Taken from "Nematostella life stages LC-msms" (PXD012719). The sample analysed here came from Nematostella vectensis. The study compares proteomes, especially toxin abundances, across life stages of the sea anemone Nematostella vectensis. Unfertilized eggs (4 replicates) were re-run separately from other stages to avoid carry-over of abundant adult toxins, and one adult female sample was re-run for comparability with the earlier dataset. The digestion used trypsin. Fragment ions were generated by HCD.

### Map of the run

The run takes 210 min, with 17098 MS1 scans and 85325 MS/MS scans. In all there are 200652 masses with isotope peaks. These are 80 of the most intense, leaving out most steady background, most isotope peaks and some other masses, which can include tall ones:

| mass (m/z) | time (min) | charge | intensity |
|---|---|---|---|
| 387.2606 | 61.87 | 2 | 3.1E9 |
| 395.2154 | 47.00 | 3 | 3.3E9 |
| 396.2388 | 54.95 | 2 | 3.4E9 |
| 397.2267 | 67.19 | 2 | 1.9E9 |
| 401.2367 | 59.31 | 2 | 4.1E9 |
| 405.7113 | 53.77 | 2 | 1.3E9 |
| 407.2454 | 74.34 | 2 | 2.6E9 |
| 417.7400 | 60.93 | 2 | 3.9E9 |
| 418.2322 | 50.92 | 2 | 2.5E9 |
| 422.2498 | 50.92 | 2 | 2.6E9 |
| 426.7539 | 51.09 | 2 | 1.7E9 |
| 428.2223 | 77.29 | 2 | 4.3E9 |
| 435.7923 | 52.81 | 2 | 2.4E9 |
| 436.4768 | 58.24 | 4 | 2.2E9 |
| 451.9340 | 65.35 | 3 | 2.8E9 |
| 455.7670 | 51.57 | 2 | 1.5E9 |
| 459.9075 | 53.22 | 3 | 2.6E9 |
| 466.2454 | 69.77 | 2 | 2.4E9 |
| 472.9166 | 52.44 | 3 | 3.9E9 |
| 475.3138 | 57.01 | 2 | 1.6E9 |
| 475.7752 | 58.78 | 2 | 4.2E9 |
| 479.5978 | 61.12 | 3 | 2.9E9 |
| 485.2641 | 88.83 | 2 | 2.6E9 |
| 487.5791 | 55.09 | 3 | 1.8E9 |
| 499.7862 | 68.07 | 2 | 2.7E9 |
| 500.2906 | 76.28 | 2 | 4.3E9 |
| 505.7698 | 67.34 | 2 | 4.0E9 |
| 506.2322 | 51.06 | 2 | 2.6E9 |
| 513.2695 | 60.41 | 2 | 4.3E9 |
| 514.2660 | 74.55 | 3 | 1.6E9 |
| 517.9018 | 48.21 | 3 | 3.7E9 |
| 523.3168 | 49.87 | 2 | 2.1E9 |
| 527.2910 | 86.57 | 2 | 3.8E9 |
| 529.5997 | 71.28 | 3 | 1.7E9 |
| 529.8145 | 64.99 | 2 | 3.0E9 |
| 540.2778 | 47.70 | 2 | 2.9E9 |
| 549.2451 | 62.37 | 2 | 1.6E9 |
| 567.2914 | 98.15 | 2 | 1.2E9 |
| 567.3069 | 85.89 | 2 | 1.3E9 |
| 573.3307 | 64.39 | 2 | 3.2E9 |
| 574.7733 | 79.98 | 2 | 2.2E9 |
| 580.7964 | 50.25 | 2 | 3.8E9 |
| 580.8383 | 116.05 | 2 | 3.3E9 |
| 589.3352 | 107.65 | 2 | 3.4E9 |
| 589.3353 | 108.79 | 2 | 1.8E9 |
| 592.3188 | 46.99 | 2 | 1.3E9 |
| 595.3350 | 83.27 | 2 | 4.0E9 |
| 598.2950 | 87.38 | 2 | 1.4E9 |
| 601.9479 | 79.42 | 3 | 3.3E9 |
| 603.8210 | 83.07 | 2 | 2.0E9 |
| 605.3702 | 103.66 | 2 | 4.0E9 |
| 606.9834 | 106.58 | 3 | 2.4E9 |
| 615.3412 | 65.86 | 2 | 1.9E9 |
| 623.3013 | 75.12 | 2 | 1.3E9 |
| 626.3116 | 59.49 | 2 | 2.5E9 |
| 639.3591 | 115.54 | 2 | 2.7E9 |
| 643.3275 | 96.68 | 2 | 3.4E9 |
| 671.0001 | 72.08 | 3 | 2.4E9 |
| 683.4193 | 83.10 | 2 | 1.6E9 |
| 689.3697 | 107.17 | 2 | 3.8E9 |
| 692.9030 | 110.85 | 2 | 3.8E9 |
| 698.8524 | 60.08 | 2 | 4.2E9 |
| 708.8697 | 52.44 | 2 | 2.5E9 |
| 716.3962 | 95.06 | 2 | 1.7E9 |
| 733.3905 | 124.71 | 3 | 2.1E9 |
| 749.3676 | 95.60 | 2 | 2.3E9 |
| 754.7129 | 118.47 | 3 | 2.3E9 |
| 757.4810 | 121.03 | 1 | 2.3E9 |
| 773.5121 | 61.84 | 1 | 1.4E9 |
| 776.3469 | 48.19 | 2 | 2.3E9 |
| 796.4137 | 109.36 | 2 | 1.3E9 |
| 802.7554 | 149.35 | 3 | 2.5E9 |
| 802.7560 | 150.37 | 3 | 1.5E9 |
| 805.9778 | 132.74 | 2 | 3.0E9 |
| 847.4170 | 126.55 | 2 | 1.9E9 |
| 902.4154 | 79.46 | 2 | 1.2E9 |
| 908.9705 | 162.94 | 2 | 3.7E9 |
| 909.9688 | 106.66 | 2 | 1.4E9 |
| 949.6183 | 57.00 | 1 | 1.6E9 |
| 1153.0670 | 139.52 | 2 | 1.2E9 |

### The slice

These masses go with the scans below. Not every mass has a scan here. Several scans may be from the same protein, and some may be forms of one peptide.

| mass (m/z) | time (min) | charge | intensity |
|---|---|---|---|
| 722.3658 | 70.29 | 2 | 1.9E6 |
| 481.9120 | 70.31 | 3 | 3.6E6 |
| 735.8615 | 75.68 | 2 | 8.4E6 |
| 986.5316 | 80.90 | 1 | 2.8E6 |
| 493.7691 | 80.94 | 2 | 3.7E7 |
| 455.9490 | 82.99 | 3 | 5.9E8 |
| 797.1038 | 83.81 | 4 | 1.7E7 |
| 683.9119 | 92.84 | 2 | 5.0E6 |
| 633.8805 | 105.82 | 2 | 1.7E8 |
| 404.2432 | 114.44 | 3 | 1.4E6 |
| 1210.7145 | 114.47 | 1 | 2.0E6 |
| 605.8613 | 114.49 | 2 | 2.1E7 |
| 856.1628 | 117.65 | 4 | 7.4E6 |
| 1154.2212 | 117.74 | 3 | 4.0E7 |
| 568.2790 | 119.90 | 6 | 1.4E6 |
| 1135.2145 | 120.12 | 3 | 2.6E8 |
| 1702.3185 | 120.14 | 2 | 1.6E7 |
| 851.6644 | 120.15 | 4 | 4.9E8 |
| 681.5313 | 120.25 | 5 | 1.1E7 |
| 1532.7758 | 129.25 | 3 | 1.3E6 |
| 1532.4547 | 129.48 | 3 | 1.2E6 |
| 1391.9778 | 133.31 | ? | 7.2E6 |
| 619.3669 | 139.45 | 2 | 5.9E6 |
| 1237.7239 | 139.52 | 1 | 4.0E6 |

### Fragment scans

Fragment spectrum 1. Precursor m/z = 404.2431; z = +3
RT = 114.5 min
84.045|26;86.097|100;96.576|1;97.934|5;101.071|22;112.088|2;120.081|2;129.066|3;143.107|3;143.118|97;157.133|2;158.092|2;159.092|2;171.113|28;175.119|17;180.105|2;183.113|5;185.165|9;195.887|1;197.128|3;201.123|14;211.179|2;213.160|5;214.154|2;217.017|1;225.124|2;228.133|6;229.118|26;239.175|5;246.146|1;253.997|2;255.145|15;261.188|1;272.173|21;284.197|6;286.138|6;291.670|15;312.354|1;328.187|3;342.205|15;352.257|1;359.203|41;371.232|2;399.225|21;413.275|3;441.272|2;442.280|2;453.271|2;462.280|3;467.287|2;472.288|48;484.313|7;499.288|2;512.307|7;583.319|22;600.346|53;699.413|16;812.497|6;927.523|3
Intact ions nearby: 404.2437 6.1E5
Sequences that fit:
1. GILN(deam)LVQISPR 99%
Source protein: Vitellogenin (NEMVEDRAFT_v1g205229, A7S177)
Fragment matches:
m/z 84.05: Imm-Q-NH3
m/z 86.10: Imm-L/I
m/z 101.07: Imm-Q
m/z 112.09: Imm-R-NH3
m/z 143.12: a2
m/z 158.09: y1-NH3
m/z 171.11: b2
m/z 175.12: y1
m/z 180.11: y3(2+)
m/z 183.11: IS-H2O internal
m/z 185.17: LV-CO internal
m/z 201.12: IS internal
m/z 213.16: LV internal
m/z 228.13: y4-NH3(2+)
m/z 229.12: LN(deam) internal
m/z 255.15: y2-NH3
m/z 272.17: y2
m/z 284.20: b3
m/z 291.67: y5-H2O(2+)
m/z 328.19: N(deam)LV internal
m/z 342.21: ILN(deam) internal
m/z 359.20: y3
m/z 399.23: b4
m/z 441.27: LN(deam)LV internal
m/z 472.29: y4
m/z 484.31: a5
m/z 512.31: b5
m/z 583.32: y5-NH3
m/z 600.35: y5
m/z 699.41: y6
m/z 812.50: y7
m/z 927.52: y8

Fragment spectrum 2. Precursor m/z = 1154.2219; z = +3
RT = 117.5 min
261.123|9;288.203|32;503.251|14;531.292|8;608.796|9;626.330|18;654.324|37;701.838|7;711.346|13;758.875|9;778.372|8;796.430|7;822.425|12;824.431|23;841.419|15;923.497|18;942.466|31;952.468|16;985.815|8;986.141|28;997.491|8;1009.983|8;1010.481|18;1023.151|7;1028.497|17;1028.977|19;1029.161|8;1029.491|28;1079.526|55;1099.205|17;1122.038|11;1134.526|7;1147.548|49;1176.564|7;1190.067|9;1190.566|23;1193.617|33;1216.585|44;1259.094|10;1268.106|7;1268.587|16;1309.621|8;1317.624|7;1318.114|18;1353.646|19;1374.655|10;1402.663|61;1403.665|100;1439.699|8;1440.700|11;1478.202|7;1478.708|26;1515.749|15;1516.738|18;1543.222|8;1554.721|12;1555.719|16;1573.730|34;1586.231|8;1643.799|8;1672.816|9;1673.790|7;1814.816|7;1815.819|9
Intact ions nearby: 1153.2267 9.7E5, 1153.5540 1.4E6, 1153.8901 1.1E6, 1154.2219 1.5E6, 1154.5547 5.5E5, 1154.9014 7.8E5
Sequences that fit: not identified

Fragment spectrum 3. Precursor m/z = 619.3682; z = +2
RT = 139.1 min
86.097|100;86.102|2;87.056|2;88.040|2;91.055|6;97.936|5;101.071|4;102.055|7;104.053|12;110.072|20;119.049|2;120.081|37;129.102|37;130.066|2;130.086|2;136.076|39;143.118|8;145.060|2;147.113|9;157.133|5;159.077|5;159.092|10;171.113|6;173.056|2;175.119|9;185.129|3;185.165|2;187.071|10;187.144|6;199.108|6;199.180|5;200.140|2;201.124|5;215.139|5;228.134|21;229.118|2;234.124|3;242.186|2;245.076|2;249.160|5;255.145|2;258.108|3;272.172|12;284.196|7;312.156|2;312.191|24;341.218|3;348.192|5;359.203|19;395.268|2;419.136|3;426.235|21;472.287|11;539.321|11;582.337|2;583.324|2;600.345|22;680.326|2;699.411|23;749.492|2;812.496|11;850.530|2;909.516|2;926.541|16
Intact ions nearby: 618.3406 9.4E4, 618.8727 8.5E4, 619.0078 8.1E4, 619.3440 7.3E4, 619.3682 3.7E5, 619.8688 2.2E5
Compared with scan 1, the neutral mass is about 27.01 Da heavier. Shared peaks include scan 1's y1, y2, y3, y4, y5, y6 and y7. Shifted by that mass: scan 1's b4 to 426.24, b5 to 539.32.
Sequences that fit:
1. (fo)-GILNLVQISPR 90%
Source protein: Vitellogenin (NEMVEDRAFT_v1g205229, A7S177)
Fragment matches:
m/z 86.10: Imm-L/I
m/z 87.06: Imm-N
m/z 101.07: Imm-Q
m/z 171.11: a2
m/z 175.12: y1
m/z 199.11: b2
m/z 200.14: LN-CO internal
m/z 201.12: IS internal
m/z 228.13: LN internal
m/z 255.15: y2-NH3
m/z 272.17: y2
m/z 284.20: a3
m/z 312.19: b3
m/z 341.22: ILN internal
m/z 359.20: y3
m/z 426.24: b4
m/z 472.29: y4
m/z 539.32: b5
m/z 582.34: y5-H2O
m/z 583.32: y5-NH3
m/z 600.35: y5
m/z 699.41: y6
m/z 812.50: y7
m/z 909.52: y8-NH3
m/z 926.54: y8

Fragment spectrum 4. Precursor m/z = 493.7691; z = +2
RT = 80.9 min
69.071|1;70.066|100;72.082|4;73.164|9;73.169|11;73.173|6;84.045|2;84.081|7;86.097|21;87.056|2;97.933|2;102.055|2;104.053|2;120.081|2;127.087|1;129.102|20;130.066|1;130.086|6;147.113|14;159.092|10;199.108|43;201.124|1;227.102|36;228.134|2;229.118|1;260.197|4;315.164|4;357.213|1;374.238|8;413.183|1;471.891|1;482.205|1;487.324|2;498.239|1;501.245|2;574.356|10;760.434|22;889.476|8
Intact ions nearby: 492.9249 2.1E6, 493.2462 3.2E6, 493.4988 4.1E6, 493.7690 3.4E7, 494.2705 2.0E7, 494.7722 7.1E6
Sequences that fit:
1. PEWSLNIK 99%
Source protein: Vitellogenin (NEMVEDRAFT_v1g205229, A7S177)
Fragment matches:
m/z 70.07: Imm-P
m/z 84.05: Imm-E-H2O
m/z 84.08: Imm-K-NH3
m/z 86.10: Imm-L/I
m/z 87.06: Imm-N
m/z 102.06: Imm-E
m/z 129.10: y1-H2O
m/z 130.09: y1-NH3
m/z 147.11: y1
m/z 159.09: Imm-W
m/z 199.11: a2
m/z 201.12: SL internal
m/z 227.10: b2
m/z 228.13: LN internal
m/z 260.20: y2
m/z 315.16: SLN internal
m/z 357.21: y3-NH3
m/z 374.24: y3
m/z 413.18: b3
m/z 482.21: b4-H2O
m/z 487.32: y4
m/z 501.25: WSLN internal
m/z 574.36: y5
m/z 760.43: y6
m/z 889.48: y7

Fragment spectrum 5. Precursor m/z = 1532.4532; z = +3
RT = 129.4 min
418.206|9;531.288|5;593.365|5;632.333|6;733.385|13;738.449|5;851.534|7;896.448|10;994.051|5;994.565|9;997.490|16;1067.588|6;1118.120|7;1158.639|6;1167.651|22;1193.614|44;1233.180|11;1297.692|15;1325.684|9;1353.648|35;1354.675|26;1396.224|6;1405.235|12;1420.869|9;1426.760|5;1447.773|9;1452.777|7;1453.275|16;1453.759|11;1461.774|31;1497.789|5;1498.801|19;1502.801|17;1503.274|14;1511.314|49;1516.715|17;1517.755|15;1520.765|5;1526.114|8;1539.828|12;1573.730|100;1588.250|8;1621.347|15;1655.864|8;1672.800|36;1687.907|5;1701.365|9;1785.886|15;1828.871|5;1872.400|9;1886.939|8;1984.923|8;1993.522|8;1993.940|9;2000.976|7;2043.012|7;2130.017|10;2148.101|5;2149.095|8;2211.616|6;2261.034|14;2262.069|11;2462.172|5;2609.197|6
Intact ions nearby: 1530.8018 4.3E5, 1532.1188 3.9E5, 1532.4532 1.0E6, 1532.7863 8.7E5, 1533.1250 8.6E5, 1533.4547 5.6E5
Sequences that fit:
1. GILNLVQISPRTKHENSVFTVMENTLVGYC(cam)PVTYTTLNER as its M+1 isotope 99%
Source protein: Vitellogenin (NEMVEDRAFT_v1g205229, A7S177)
Fragment matches:
m/z 418.21: y3
m/z 531.29: y4
m/z 593.37: b6-NH3
m/z 632.33: y5
m/z 733.39: y6
m/z 738.45: b7
m/z 851.53: b8
m/z 896.45: y7
m/z 994.05: b18(2+)
m/z 997.49: y8
m/z 1067.59: b19(2+)
m/z 1118.12: b20(2+)
m/z 1158.64: b21-H2O(2+)
m/z 1167.65: b21(2+)
m/z 1193.61: y10
m/z 1233.18: b22(2+)
m/z 1297.69: b23(2+)
m/z 1353.65: y11
m/z 1396.22: b25-H2O(2+)
m/z 1405.24: b25(2+)
m/z 1420.87: b13
m/z 1452.78: b26-H2O(2+)
m/z 1453.28: b26-NH3(2+)
m/z 1461.77: b26(2+)
m/z 1502.80: b27-NH3(2+)
m/z 1511.31: b27(2+)
m/z 1516.72: y12
m/z 1526.11: p-H2O(3+)
m/z 1539.83: b28(2+)
m/z 1573.73: y13
m/z 1621.35: b29(2+)
m/z 1672.80: y14
m/z 1701.37: b30(2+)
m/z 1785.89: y15
m/z 1828.87: y31(2+)
m/z 1872.40: y32(2+)
m/z 1886.94: y16
m/z 2000.98: y17
m/z 2130.02: y18
m/z 2261.03: y19

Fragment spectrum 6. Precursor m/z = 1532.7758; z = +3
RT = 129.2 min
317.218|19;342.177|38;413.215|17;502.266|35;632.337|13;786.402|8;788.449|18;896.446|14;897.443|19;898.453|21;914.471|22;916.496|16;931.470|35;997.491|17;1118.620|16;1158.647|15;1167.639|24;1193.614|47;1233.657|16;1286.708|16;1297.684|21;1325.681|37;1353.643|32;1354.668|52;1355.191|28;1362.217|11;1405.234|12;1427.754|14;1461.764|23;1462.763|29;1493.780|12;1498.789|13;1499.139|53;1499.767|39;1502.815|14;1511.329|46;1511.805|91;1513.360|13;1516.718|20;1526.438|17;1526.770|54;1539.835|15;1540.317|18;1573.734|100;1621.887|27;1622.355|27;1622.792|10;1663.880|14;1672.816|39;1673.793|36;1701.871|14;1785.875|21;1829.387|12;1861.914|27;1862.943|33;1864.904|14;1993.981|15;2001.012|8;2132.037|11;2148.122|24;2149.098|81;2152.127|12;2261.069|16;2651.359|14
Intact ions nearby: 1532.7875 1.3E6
Sequences that fit:
1. GILNLVQISPRTKHEN(deam)SVFTVMENTLVGYC(cam)PVTYTTLNER as its M+1 isotope 60%
2. GILNLVQISPRTKHENSVFTVMEN(deam)TLVGYC(cam)PVTYTTLNER as its M+1 isotope 20%
3. GILN(deam)LVQISPRTKHENSVFTVMENTLVGYC(cam)PVTYTTLNER as its M+1 isotope 10%
Source protein: Vitellogenin (NEMVEDRAFT_v1g205229, A7S177)
Fragment matches for the first candidate:
m/z 632.34: y5
m/z 896.45: y7
m/z 897.44: y7+i
m/z 898.45: y7+2i
m/z 997.49: y8
m/z 1118.62: b20(2+)
m/z 1193.61: y10
m/z 1233.66: b22(2+)
m/z 1353.64: y11
m/z 1355.19: b24(2+)
m/z 1502.82: b27-H2O(2+)
m/z 1511.81: b27(2+)
m/z 1516.72: y12
m/z 1526.44: p-H2O(3+)
m/z 1526.77: p-NH3(3+)
m/z 1540.32: b28(2+)
m/z 1573.73: y13
m/z 1672.82: y14
m/z 1701.87: b30(2+)
m/z 1785.88: y15
m/z 1829.39: y31(2+)
m/z 2001.01: y17
m/z 2261.07: y19

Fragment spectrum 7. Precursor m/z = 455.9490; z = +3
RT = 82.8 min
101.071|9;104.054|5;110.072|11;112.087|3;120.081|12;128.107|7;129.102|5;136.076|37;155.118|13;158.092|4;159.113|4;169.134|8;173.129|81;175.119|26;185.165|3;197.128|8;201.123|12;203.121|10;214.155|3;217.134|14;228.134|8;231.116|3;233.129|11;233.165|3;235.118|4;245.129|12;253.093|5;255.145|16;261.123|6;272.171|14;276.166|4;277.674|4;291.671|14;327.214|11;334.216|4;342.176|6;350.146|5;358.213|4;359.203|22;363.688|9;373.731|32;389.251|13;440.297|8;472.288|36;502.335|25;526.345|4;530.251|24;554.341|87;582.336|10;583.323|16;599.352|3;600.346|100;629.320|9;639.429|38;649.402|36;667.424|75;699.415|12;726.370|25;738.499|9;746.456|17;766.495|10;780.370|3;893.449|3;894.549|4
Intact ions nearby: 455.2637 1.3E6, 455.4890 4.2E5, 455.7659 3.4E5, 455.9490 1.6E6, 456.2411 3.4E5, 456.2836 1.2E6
Relative to scan 3, this peptide measures about 128.10 Da heavier. Shared peaks include scan 3's y1, y2, y3, y4, y5 and y6. Moved by the same mass: scan 3's b2 to 327.21 (b3 here), b3 to 440.30 (b4 here), b4 to 554.34 (b5 here), b5 to 667.42 (b6 here).
Sequences that fit:
1. RGILNLVQISPR 99%
Source protein: Vitellogenin (NEMVEDRAFT_v1g205229, A7S177)
Fragment matches:
m/z 101.07: Imm-Q
m/z 112.09: Imm-R-NH3
m/z 158.09: y1-NH3
m/z 173.13: IS-CO internal
m/z 175.12: y1
m/z 201.12: IS internal
m/z 228.13: y4-NH3(2+)
m/z 255.15: y2-NH3
m/z 272.17: y2
m/z 277.67: b5(2+)
m/z 291.67: y5-H2O(2+)
m/z 327.21: b3
m/z 334.22: b6(2+)
m/z 342.18: y3-NH3
m/z 359.20: y3
m/z 440.30: b4
m/z 472.29: y4
m/z 526.35: a5
m/z 554.34: b5
m/z 582.34: y5-H2O
m/z 583.32: y5-NH3
m/z 600.35: y5
m/z 639.43: a6
m/z 667.42: b6
m/z 699.42: y6
m/z 738.50: a7
m/z 766.50: b7
m/z 894.55: b8

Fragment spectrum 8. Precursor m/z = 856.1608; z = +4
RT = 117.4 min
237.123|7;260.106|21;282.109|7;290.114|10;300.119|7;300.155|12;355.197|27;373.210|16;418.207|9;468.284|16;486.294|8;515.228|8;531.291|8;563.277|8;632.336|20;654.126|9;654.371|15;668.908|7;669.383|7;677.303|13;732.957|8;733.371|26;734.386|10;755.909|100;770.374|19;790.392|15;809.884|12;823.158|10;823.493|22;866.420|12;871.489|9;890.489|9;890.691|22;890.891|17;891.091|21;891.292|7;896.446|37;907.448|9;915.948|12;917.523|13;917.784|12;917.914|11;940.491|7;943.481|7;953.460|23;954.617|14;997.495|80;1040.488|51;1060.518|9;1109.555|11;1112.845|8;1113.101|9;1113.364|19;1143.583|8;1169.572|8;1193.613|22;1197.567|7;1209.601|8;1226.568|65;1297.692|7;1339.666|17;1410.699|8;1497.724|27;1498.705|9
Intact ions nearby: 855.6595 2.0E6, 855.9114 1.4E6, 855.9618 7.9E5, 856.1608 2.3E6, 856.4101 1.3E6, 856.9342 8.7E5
Sequences that fit:
1. TKHENSVFTVMENTLVGYC(cam)P(ox)VTYTTLNER as its M+2 isotope 45%
2. TKHENSVFTVM(ox)ENTLVGYC(cam)PVTYTTLNER as its M+2 isotope 30%
3. TKHENSVFTVM(ox)EN(deam)TLVGYC(cam)PVTYTTLNER as its M+1 isotope 10%
Source protein: Vitellogenin (NEMVEDRAFT_v1g205229, A7S177)
Fragment matches for the first candidate:
m/z 418.21: y3
m/z 531.29: y4
m/z 563.28: b10-H2O(2+)
m/z 632.34: y5
m/z 733.37: y6
m/z 809.88: b14(2+)
m/z 866.42: b15(2+)
m/z 896.45: y7
m/z 907.45: b16-NH3(2+)
m/z 915.95: b16(2+)
m/z 943.48: b8
m/z 997.50: y8
m/z 1143.58: b10
m/z 1209.60: y10

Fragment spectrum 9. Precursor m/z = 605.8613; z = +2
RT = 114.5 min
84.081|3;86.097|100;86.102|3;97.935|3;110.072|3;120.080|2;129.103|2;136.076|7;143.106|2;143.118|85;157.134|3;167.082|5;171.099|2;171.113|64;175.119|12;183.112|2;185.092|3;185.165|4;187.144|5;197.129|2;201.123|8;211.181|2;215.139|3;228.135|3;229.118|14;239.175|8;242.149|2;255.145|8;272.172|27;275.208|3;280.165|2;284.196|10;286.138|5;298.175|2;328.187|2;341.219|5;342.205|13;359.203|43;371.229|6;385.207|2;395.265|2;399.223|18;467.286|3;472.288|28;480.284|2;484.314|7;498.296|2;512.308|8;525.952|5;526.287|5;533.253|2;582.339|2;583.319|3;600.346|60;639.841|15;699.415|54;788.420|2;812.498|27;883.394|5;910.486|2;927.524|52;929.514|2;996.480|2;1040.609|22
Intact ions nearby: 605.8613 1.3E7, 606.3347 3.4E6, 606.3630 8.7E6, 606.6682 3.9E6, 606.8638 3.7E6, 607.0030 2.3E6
Same neutral mass as scan 1, at another charge and at about the same time. Recurring here: that scan's y1, y2, y3, y4, y5, y6, y7 and y8.
Sequences that fit:
1. GILN(deam)LVQISPR 99%
Source protein: Vitellogenin (NEMVEDRAFT_v1g205229, A7S177)
Fragment matches:
m/z 86.10: Imm-L/I
m/z 143.12: a2
m/z 167.08: SP-H2O internal
m/z 171.11: b2
m/z 175.12: y1
m/z 183.11: IS-H2O internal
m/z 185.09: SP internal
m/z 201.12: IS internal
m/z 228.14: VQ internal
m/z 229.12: LN(deam) internal
m/z 242.15: QI internal
m/z 255.15: y2-NH3
m/z 272.17: y2
m/z 280.17: ISP-H2O internal
m/z 284.20: b3
m/z 298.18: ISP internal
m/z 328.19: N(deam)LV internal
m/z 341.22: LVQ internal
m/z 342.21: ILN(deam) internal
m/z 359.20: y3
m/z 371.23: a4
m/z 399.22: b4
m/z 472.29: y4
m/z 484.31: a5
m/z 512.31: b5
m/z 582.34: y5-H2O
m/z 583.32: y5-NH3
m/z 600.35: y5
m/z 699.42: y6
m/z 812.50: y7
m/z 927.52: y8
m/z 1040.61: y9

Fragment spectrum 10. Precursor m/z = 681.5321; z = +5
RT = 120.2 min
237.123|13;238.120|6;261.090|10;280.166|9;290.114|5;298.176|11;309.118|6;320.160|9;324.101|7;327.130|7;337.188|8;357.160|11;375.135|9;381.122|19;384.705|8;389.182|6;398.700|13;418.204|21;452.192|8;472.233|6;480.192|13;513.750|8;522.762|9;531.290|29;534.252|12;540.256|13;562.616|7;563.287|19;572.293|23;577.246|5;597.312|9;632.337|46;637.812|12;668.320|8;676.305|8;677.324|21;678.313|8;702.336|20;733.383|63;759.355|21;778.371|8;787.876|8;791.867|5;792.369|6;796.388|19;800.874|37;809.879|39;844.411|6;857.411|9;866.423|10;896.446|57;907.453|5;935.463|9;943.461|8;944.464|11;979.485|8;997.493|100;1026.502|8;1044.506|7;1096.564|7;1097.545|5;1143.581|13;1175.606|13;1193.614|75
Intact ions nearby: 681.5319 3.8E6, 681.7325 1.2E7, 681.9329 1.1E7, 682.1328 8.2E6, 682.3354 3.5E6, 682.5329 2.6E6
Sequences that fit:
1. TKHENSVFTVMENTLVGYC(cam)PVTYTTLNER 99%
Source protein: Vitellogenin (NEMVEDRAFT_v1g205229, A7S177)
Fragment matches:
m/z 261.09: ME internal
m/z 280.17: PVT-H2O internal
m/z 298.18: PVT internal
m/z 320.16: VGY internal
m/z 324.10: YC(cam) internal
m/z 357.16: C(cam)PV internal
m/z 375.14: MEN internal
m/z 381.12: GYC(cam) internal
m/z 398.70: b7(2+)
m/z 418.20: y3
m/z 472.23: b8(2+)
m/z 480.19: VGYC(cam) internal
m/z 513.75: b9-H2O(2+)
m/z 522.76: b9(2+)
m/z 531.29: y4
m/z 540.26: b14(3+)
m/z 563.29: b10-H2O(2+)
m/z 572.29: b10(2+)
m/z 597.31: y10(2+)
m/z 632.34: y5
m/z 637.81: b11(2+)
m/z 668.32: y11-H2O(2+)
m/z 677.32: y11(2+)
m/z 702.34: b12(2+)
m/z 733.38: y6
m/z 759.36: b13(2+)
m/z 796.39: b7
m/z 800.87: b14-H2O(2+)
m/z 809.88: b14(2+)
m/z 857.41: b15-H2O(2+)
m/z 866.42: b15(2+)
m/z 896.45: y7
m/z 935.46: b17-H2O(2+)
m/z 943.46: b8
m/z 944.46: b17(2+)
m/z 979.49: y8-H2O
m/z 997.49: y8
m/z 1026.50: b9-H2O
m/z 1044.51: b9
m/z 1096.56: y9
m/z 1143.58: b10
m/z 1175.61: y10-H2O
m/z 1193.61: y10

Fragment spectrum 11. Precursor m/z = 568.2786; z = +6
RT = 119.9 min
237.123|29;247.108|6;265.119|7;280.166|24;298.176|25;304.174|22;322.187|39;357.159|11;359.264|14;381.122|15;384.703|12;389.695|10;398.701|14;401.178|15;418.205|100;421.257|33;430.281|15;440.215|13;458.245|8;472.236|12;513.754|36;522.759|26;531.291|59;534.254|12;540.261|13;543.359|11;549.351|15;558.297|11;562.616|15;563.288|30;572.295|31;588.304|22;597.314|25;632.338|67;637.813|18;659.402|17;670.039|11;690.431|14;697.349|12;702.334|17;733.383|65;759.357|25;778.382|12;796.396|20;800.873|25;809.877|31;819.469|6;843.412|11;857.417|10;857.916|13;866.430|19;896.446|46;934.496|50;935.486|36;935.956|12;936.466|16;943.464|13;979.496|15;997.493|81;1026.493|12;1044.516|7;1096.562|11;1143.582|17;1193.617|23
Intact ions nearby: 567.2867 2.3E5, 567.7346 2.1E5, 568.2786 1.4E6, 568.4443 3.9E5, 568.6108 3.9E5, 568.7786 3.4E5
Sequences that fit:
1. TKHENSVFTVMENTLVGYC(cam)PVTYTTLNER as its M+1 isotope 99%
Source protein: Vitellogenin (NEMVEDRAFT_v1g205229, A7S177)
Fragment matches:
m/z 237.12: TY-CO internal
m/z 247.11: TY-H2O internal
m/z 265.12: TY internal
m/z 280.17: PVT-H2O internal
m/z 298.18: PVT internal
m/z 357.16: C(cam)PV internal
m/z 381.12: GYC(cam) internal
m/z 389.70: b7-H2O(2+)
m/z 398.70: b7(2+)
m/z 401.18: y3-NH3
m/z 418.21: y3
m/z 440.22: y7-NH3(2+)
m/z 472.24: b8(2+)
m/z 513.75: b9-H2O(2+)
m/z 522.76: b9(2+)
m/z 531.29: y4
m/z 540.26: b14(3+)
m/z 563.29: b10-H2O(2+)
m/z 572.30: b10(2+)
m/z 588.30: y10-H2O(2+)
m/z 597.31: y10(2+)
m/z 632.34: y5
m/z 637.81: b11(2+)
m/z 702.33: b12(2+)
m/z 733.38: y6
m/z 759.36: b13(2+)
m/z 778.38: b7-H2O
m/z 796.40: b7
m/z 800.87: b14-H2O(2+)
m/z 809.88: b14(2+)
m/z 857.42: b15-H2O(2+)
m/z 857.92: b15-NH3(2+)
m/z 866.43: b15(2+)
m/z 896.45: y7
m/z 935.96: b17-NH3(2+)
m/z 943.46: b8
m/z 979.50: y8-H2O
m/z 997.49: y8
m/z 1026.49: b9-H2O
m/z 1044.52: b9
m/z 1096.56: y9
m/z 1143.58: b10
m/z 1193.62: y10

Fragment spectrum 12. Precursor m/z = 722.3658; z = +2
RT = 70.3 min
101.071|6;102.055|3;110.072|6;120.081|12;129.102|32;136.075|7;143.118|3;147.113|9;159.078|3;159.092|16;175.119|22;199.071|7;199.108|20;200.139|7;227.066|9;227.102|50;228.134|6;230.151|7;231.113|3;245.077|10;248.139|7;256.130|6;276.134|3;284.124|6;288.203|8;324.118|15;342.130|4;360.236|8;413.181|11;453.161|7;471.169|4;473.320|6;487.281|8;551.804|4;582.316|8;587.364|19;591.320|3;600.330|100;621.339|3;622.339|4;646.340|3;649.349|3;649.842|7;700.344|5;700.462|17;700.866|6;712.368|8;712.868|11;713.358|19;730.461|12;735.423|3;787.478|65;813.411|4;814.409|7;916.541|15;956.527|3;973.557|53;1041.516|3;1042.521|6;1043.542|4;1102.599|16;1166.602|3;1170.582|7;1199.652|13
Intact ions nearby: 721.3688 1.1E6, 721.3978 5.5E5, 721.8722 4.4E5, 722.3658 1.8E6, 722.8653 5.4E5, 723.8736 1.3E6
Sequences that fit:
1. EDPEWSLNIK(cam)R 90%
Source protein: Vitellogenin (NEMVEDRAFT_v1g205229, A7S177)
Fragment matches:
m/z 102.06: a1
m/z 159.09: Imm-W
m/z 175.12: y1
m/z 199.11: PE-CO internal
m/z 200.14: LN-CO internal
m/z 227.07: b2-H2O
m/z 227.10: PE internal
m/z 228.13: LN internal
m/z 245.08: b2
m/z 324.12: b3-H2O
m/z 342.13: b3
m/z 360.24: y2
m/z 413.18: PEW internal
m/z 453.16: b4-H2O
m/z 471.17: b4
m/z 473.32: y3
m/z 487.28: y7(2+)
m/z 551.80: y8(2+)
m/z 587.36: y4
m/z 591.32: y9-H2O(2+)
m/z 600.33: y9(2+)
m/z 713.36: p-H2O(2+)
m/z 787.48: y6
m/z 956.53: y7-NH3
m/z 973.56: y7
m/z 1102.60: y8
m/z 1199.65: y9

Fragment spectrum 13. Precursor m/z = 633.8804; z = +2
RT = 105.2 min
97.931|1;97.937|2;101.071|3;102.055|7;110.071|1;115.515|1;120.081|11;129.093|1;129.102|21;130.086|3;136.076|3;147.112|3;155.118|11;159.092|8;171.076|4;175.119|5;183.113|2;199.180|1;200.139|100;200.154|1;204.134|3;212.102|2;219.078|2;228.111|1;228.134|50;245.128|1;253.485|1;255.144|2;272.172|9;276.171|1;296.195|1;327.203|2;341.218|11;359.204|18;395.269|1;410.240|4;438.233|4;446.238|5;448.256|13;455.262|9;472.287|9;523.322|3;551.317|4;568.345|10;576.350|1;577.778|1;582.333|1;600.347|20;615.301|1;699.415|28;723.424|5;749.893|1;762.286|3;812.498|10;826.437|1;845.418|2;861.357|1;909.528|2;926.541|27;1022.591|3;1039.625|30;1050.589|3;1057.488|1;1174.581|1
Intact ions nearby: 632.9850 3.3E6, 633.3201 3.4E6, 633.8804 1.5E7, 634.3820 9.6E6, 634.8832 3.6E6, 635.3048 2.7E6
Compared with scan 3, this peptide measures about 29.02 Da heavier. Recurring here: that scan's y1, y2, y3, y4, y5, y6, y7 and y8. Moved by the same mass: that scan's b2 to 228.13, b3 to 341.22, b4 to 455.26, b5 to 568.35.
Sequences that fit:
1. (cam)-GILNLVQISPR 65%
Source protein: Vitellogenin (NEMVEDRAFT_v1g205229, A7S177), if the peptide is right
Fragment matches:
m/z 101.07: Imm-Q
m/z 175.12: y1
m/z 200.14: a2
m/z 228.13: b2
m/z 255.14: y2-NH3
m/z 272.17: y2
m/z 327.20: NLV internal
m/z 341.22: b3
m/z 359.20: y3
m/z 438.23: b4-NH3
m/z 455.26: b4
m/z 472.29: y4
m/z 551.32: b5-NH3
m/z 568.35: b5
m/z 582.33: y5-H2O
m/z 600.35: y5
m/z 699.42: y6
m/z 812.50: y7
m/z 926.54: y8
m/z 1022.59: y9-NH3
m/z 1039.63: y9

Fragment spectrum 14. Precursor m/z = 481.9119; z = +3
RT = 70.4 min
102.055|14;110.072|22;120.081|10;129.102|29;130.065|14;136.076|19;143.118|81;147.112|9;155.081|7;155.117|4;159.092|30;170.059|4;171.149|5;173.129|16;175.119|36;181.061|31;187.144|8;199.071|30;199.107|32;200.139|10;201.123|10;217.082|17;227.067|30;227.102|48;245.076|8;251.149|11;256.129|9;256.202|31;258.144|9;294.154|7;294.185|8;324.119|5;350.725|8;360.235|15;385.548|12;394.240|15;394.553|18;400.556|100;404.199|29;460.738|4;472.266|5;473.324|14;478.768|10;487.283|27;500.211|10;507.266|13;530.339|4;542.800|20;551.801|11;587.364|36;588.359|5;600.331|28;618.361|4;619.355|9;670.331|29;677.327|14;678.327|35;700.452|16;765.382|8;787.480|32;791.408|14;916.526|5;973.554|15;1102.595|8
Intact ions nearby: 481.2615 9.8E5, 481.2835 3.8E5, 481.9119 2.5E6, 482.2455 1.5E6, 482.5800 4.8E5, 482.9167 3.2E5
The same neutral mass as scan 12, in a different charge state and at about the same time. Recurring here: scan 12's y3, y4, y6, y7, y7(2+), y8, y8(2+) and y9(2+).
Sequences that fit:
1. EDPEWSLNIK(cam)R 90%
Source protein: Vitellogenin (NEMVEDRAFT_v1g205229, A7S177)
Fragment matches:
m/z 102.06: a1
m/z 159.09: Imm-W
m/z 175.12: y1
m/z 217.08: a2
m/z 227.07: b2-H2O
m/z 245.08: b2
m/z 294.19: y4(2+)
m/z 324.12: b3-H2O
m/z 350.73: y5(2+)
m/z 360.24: y2
m/z 394.24: y6(2+)
m/z 400.56: y9(3+)
m/z 473.32: y3
m/z 478.77: y7-NH3(2+)
m/z 487.28: y7(2+)
m/z 500.21: PEWS internal
m/z 542.80: y8-H2O(2+)
m/z 551.80: y8(2+)
m/z 587.36: y4
m/z 600.33: y9(2+)
m/z 700.45: y5
m/z 787.48: y6
m/z 973.55: y7
m/z 1102.60: y8

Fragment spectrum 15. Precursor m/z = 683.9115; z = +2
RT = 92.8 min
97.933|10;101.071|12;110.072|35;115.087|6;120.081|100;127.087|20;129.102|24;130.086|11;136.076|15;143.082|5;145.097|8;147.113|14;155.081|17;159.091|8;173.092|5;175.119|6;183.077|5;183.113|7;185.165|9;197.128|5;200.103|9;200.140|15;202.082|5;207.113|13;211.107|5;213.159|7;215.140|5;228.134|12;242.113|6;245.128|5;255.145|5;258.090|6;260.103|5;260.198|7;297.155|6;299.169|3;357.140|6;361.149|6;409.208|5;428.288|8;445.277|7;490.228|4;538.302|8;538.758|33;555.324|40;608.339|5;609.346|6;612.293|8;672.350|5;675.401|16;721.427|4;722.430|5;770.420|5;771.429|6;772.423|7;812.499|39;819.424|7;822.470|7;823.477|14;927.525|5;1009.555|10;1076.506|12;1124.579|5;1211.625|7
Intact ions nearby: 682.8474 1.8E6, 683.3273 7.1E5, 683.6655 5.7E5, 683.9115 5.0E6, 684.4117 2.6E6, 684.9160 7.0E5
Against scan 9, the neutral mass is about 156.10 Da heavier. Shared peaks include that scan's y1, y7 and y8. Moved by the same mass: scan 9's b4 to 555.32 (b5 here).
Sequences that fit:
1. RGILN(deam)LVQISPR 55%
Source protein: Vitellogenin (NEMVEDRAFT_v1g205229, A7S177), if the peptide is right
Fragment matches:
m/z 101.07: Imm-Q
m/z 175.12: y1
m/z 255.15: y2-NH3
m/z 538.30: b5-NH3
m/z 555.32: b5
m/z 675.40: p-NH3(2+)
m/z 812.50: y7
m/z 927.53: y8

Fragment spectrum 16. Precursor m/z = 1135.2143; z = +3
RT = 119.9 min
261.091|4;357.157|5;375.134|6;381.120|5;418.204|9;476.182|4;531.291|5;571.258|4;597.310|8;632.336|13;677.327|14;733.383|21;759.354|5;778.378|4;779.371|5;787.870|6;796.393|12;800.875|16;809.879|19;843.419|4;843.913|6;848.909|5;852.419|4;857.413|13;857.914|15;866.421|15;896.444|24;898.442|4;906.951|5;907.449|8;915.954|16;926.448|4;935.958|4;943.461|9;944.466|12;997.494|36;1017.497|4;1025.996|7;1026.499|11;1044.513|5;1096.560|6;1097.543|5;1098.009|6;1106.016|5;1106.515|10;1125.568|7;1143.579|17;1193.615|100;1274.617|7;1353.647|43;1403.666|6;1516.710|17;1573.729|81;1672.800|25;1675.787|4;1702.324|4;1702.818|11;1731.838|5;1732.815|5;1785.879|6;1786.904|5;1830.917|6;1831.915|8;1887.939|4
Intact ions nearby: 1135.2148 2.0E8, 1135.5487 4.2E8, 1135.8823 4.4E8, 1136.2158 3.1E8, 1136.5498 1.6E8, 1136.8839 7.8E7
The same neutral mass as scan 10, at another charge and at about the same time. The peaks in common include scan 10's y5, y6, y7, y8, y9, y10, y10(2+) and y11(2+).
Sequences that fit:
1. TKHENSVFTVMENTLVGYC(cam)PVTYTTLNER 99%
Source protein: Vitellogenin (NEMVEDRAFT_v1g205229, A7S177)
Fragment matches:
m/z 261.09: ME internal
m/z 357.16: C(cam)PV internal
m/z 375.13: MEN internal
m/z 381.12: GYC(cam) internal
m/z 418.20: y3
m/z 476.18: MENT internal
m/z 531.29: y4
m/z 597.31: y10(2+)
m/z 632.34: y5
m/z 677.33: y11(2+)
m/z 733.38: y6
m/z 759.35: b13(2+)
m/z 778.38: b7-H2O
m/z 779.37: b7-NH3
m/z 796.39: b7
m/z 800.88: b14-H2O(2+)
m/z 809.88: b14(2+)
m/z 857.41: b15-H2O(2+)
m/z 857.91: b15-NH3(2+)
m/z 866.42: b15(2+)
m/z 896.44: y7
m/z 906.95: b16-H2O(2+)
m/z 907.45: b16-NH3(2+)
m/z 915.95: b16(2+)
m/z 935.96: b17-NH3(2+)
m/z 943.46: b8
m/z 944.47: b17(2+)
m/z 997.49: y8
m/z 1026.00: b18(2+)
m/z 1026.50: b9-H2O
m/z 1044.51: b9
m/z 1096.56: y9
m/z 1106.02: b19(2+)
m/z 1106.52: b19(2+)+i
m/z 1125.57: b10-H2O
m/z 1143.58: b10
m/z 1193.62: y10
m/z 1274.62: b11
m/z 1353.65: y11
m/z 1403.67: b12
m/z 1516.71: y12
m/z 1573.73: y13
m/z 1672.80: y14
m/z 1702.32: p(2+)
m/z 1702.82: p(2+)+i
m/z 1731.84: b15
m/z 1785.88: y15
m/z 1830.92: b16
m/z 1831.92: b16+i
m/z 1887.94: b17

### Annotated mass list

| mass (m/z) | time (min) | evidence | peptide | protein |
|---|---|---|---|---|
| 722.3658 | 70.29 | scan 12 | EDPEWSLNIK(cam)R | Vitellogenin (A7S177) |
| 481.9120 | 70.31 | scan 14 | EDPEWSLNIK(cam)R | Vitellogenin (A7S177) |
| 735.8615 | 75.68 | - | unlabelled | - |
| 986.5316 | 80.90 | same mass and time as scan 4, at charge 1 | PEWSLNIK | Vitellogenin (A7S177) |
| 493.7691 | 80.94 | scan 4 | PEWSLNIK | Vitellogenin (A7S177) |
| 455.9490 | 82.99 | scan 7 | RGILNLVQISPR | Vitellogenin (A7S177) |
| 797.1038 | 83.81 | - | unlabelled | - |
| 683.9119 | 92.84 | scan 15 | RGILN(deam)LVQISPR (uncertain) | Vitellogenin (A7S177), if the peptide is right |
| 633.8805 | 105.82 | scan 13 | (cam)-GILNLVQISPR (uncertain) | Vitellogenin (A7S177), if the peptide is right |
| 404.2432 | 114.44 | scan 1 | GILN(deam)LVQISPR | Vitellogenin (A7S177) |
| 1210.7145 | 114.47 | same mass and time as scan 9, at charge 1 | GILN(deam)LVQISPR | Vitellogenin (A7S177) |
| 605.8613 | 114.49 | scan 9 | GILN(deam)LVQISPR | Vitellogenin (A7S177) |
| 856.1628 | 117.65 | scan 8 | TKHENSVFTVMENTLVGYC(cam)P(ox)VTYTTLNER as its M+2 isotope (modification uncertain) | Vitellogenin (A7S177) |
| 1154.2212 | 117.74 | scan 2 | unlabelled | - |
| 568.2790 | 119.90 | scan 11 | TKHENSVFTVMENTLVGYC(cam)PVTYTTLNER as its M+1 isotope | Vitellogenin (A7S177) |
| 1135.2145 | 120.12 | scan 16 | TKHENSVFTVMENTLVGYC(cam)PVTYTTLNER | Vitellogenin (A7S177) |
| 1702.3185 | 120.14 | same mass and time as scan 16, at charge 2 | TKHENSVFTVMENTLVGYC(cam)PVTYTTLNER | Vitellogenin (A7S177) |
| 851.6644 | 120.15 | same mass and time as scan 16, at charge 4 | TKHENSVFTVMENTLVGYC(cam)PVTYTTLNER | Vitellogenin (A7S177) |
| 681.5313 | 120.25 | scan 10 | TKHENSVFTVMENTLVGYC(cam)PVTYTTLNER | Vitellogenin (A7S177) |
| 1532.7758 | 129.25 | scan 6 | GILNLVQISPRTKHEN(deam)SVFTVMENTLVGYC(cam)PVTYTTLNER as its M+1 isotope (uncertain) | Vitellogenin (A7S177) |
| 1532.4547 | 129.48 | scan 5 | GILNLVQISPRTKHENSVFTVMENTLVGYC(cam)PVTYTTLNER as its M+1 isotope | Vitellogenin (A7S177) |
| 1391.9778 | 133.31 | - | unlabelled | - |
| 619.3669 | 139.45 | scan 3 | (fo)-GILNLVQISPR | Vitellogenin (A7S177) |
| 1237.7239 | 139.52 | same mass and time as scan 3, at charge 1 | (fo)-GILNLVQISPR | Vitellogenin (A7S177) |

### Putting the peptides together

- Scans 1, 3, 4, 5, 6, 7, 8, 9, 10, 11, 12, 14 and 16: 6 peptides of Vitellogenin (NEMVEDRAFT_v1g205229, A7S177). These scans cover residues 195-245 of its 1488 residues. Scans 13 and 15 may belong here too.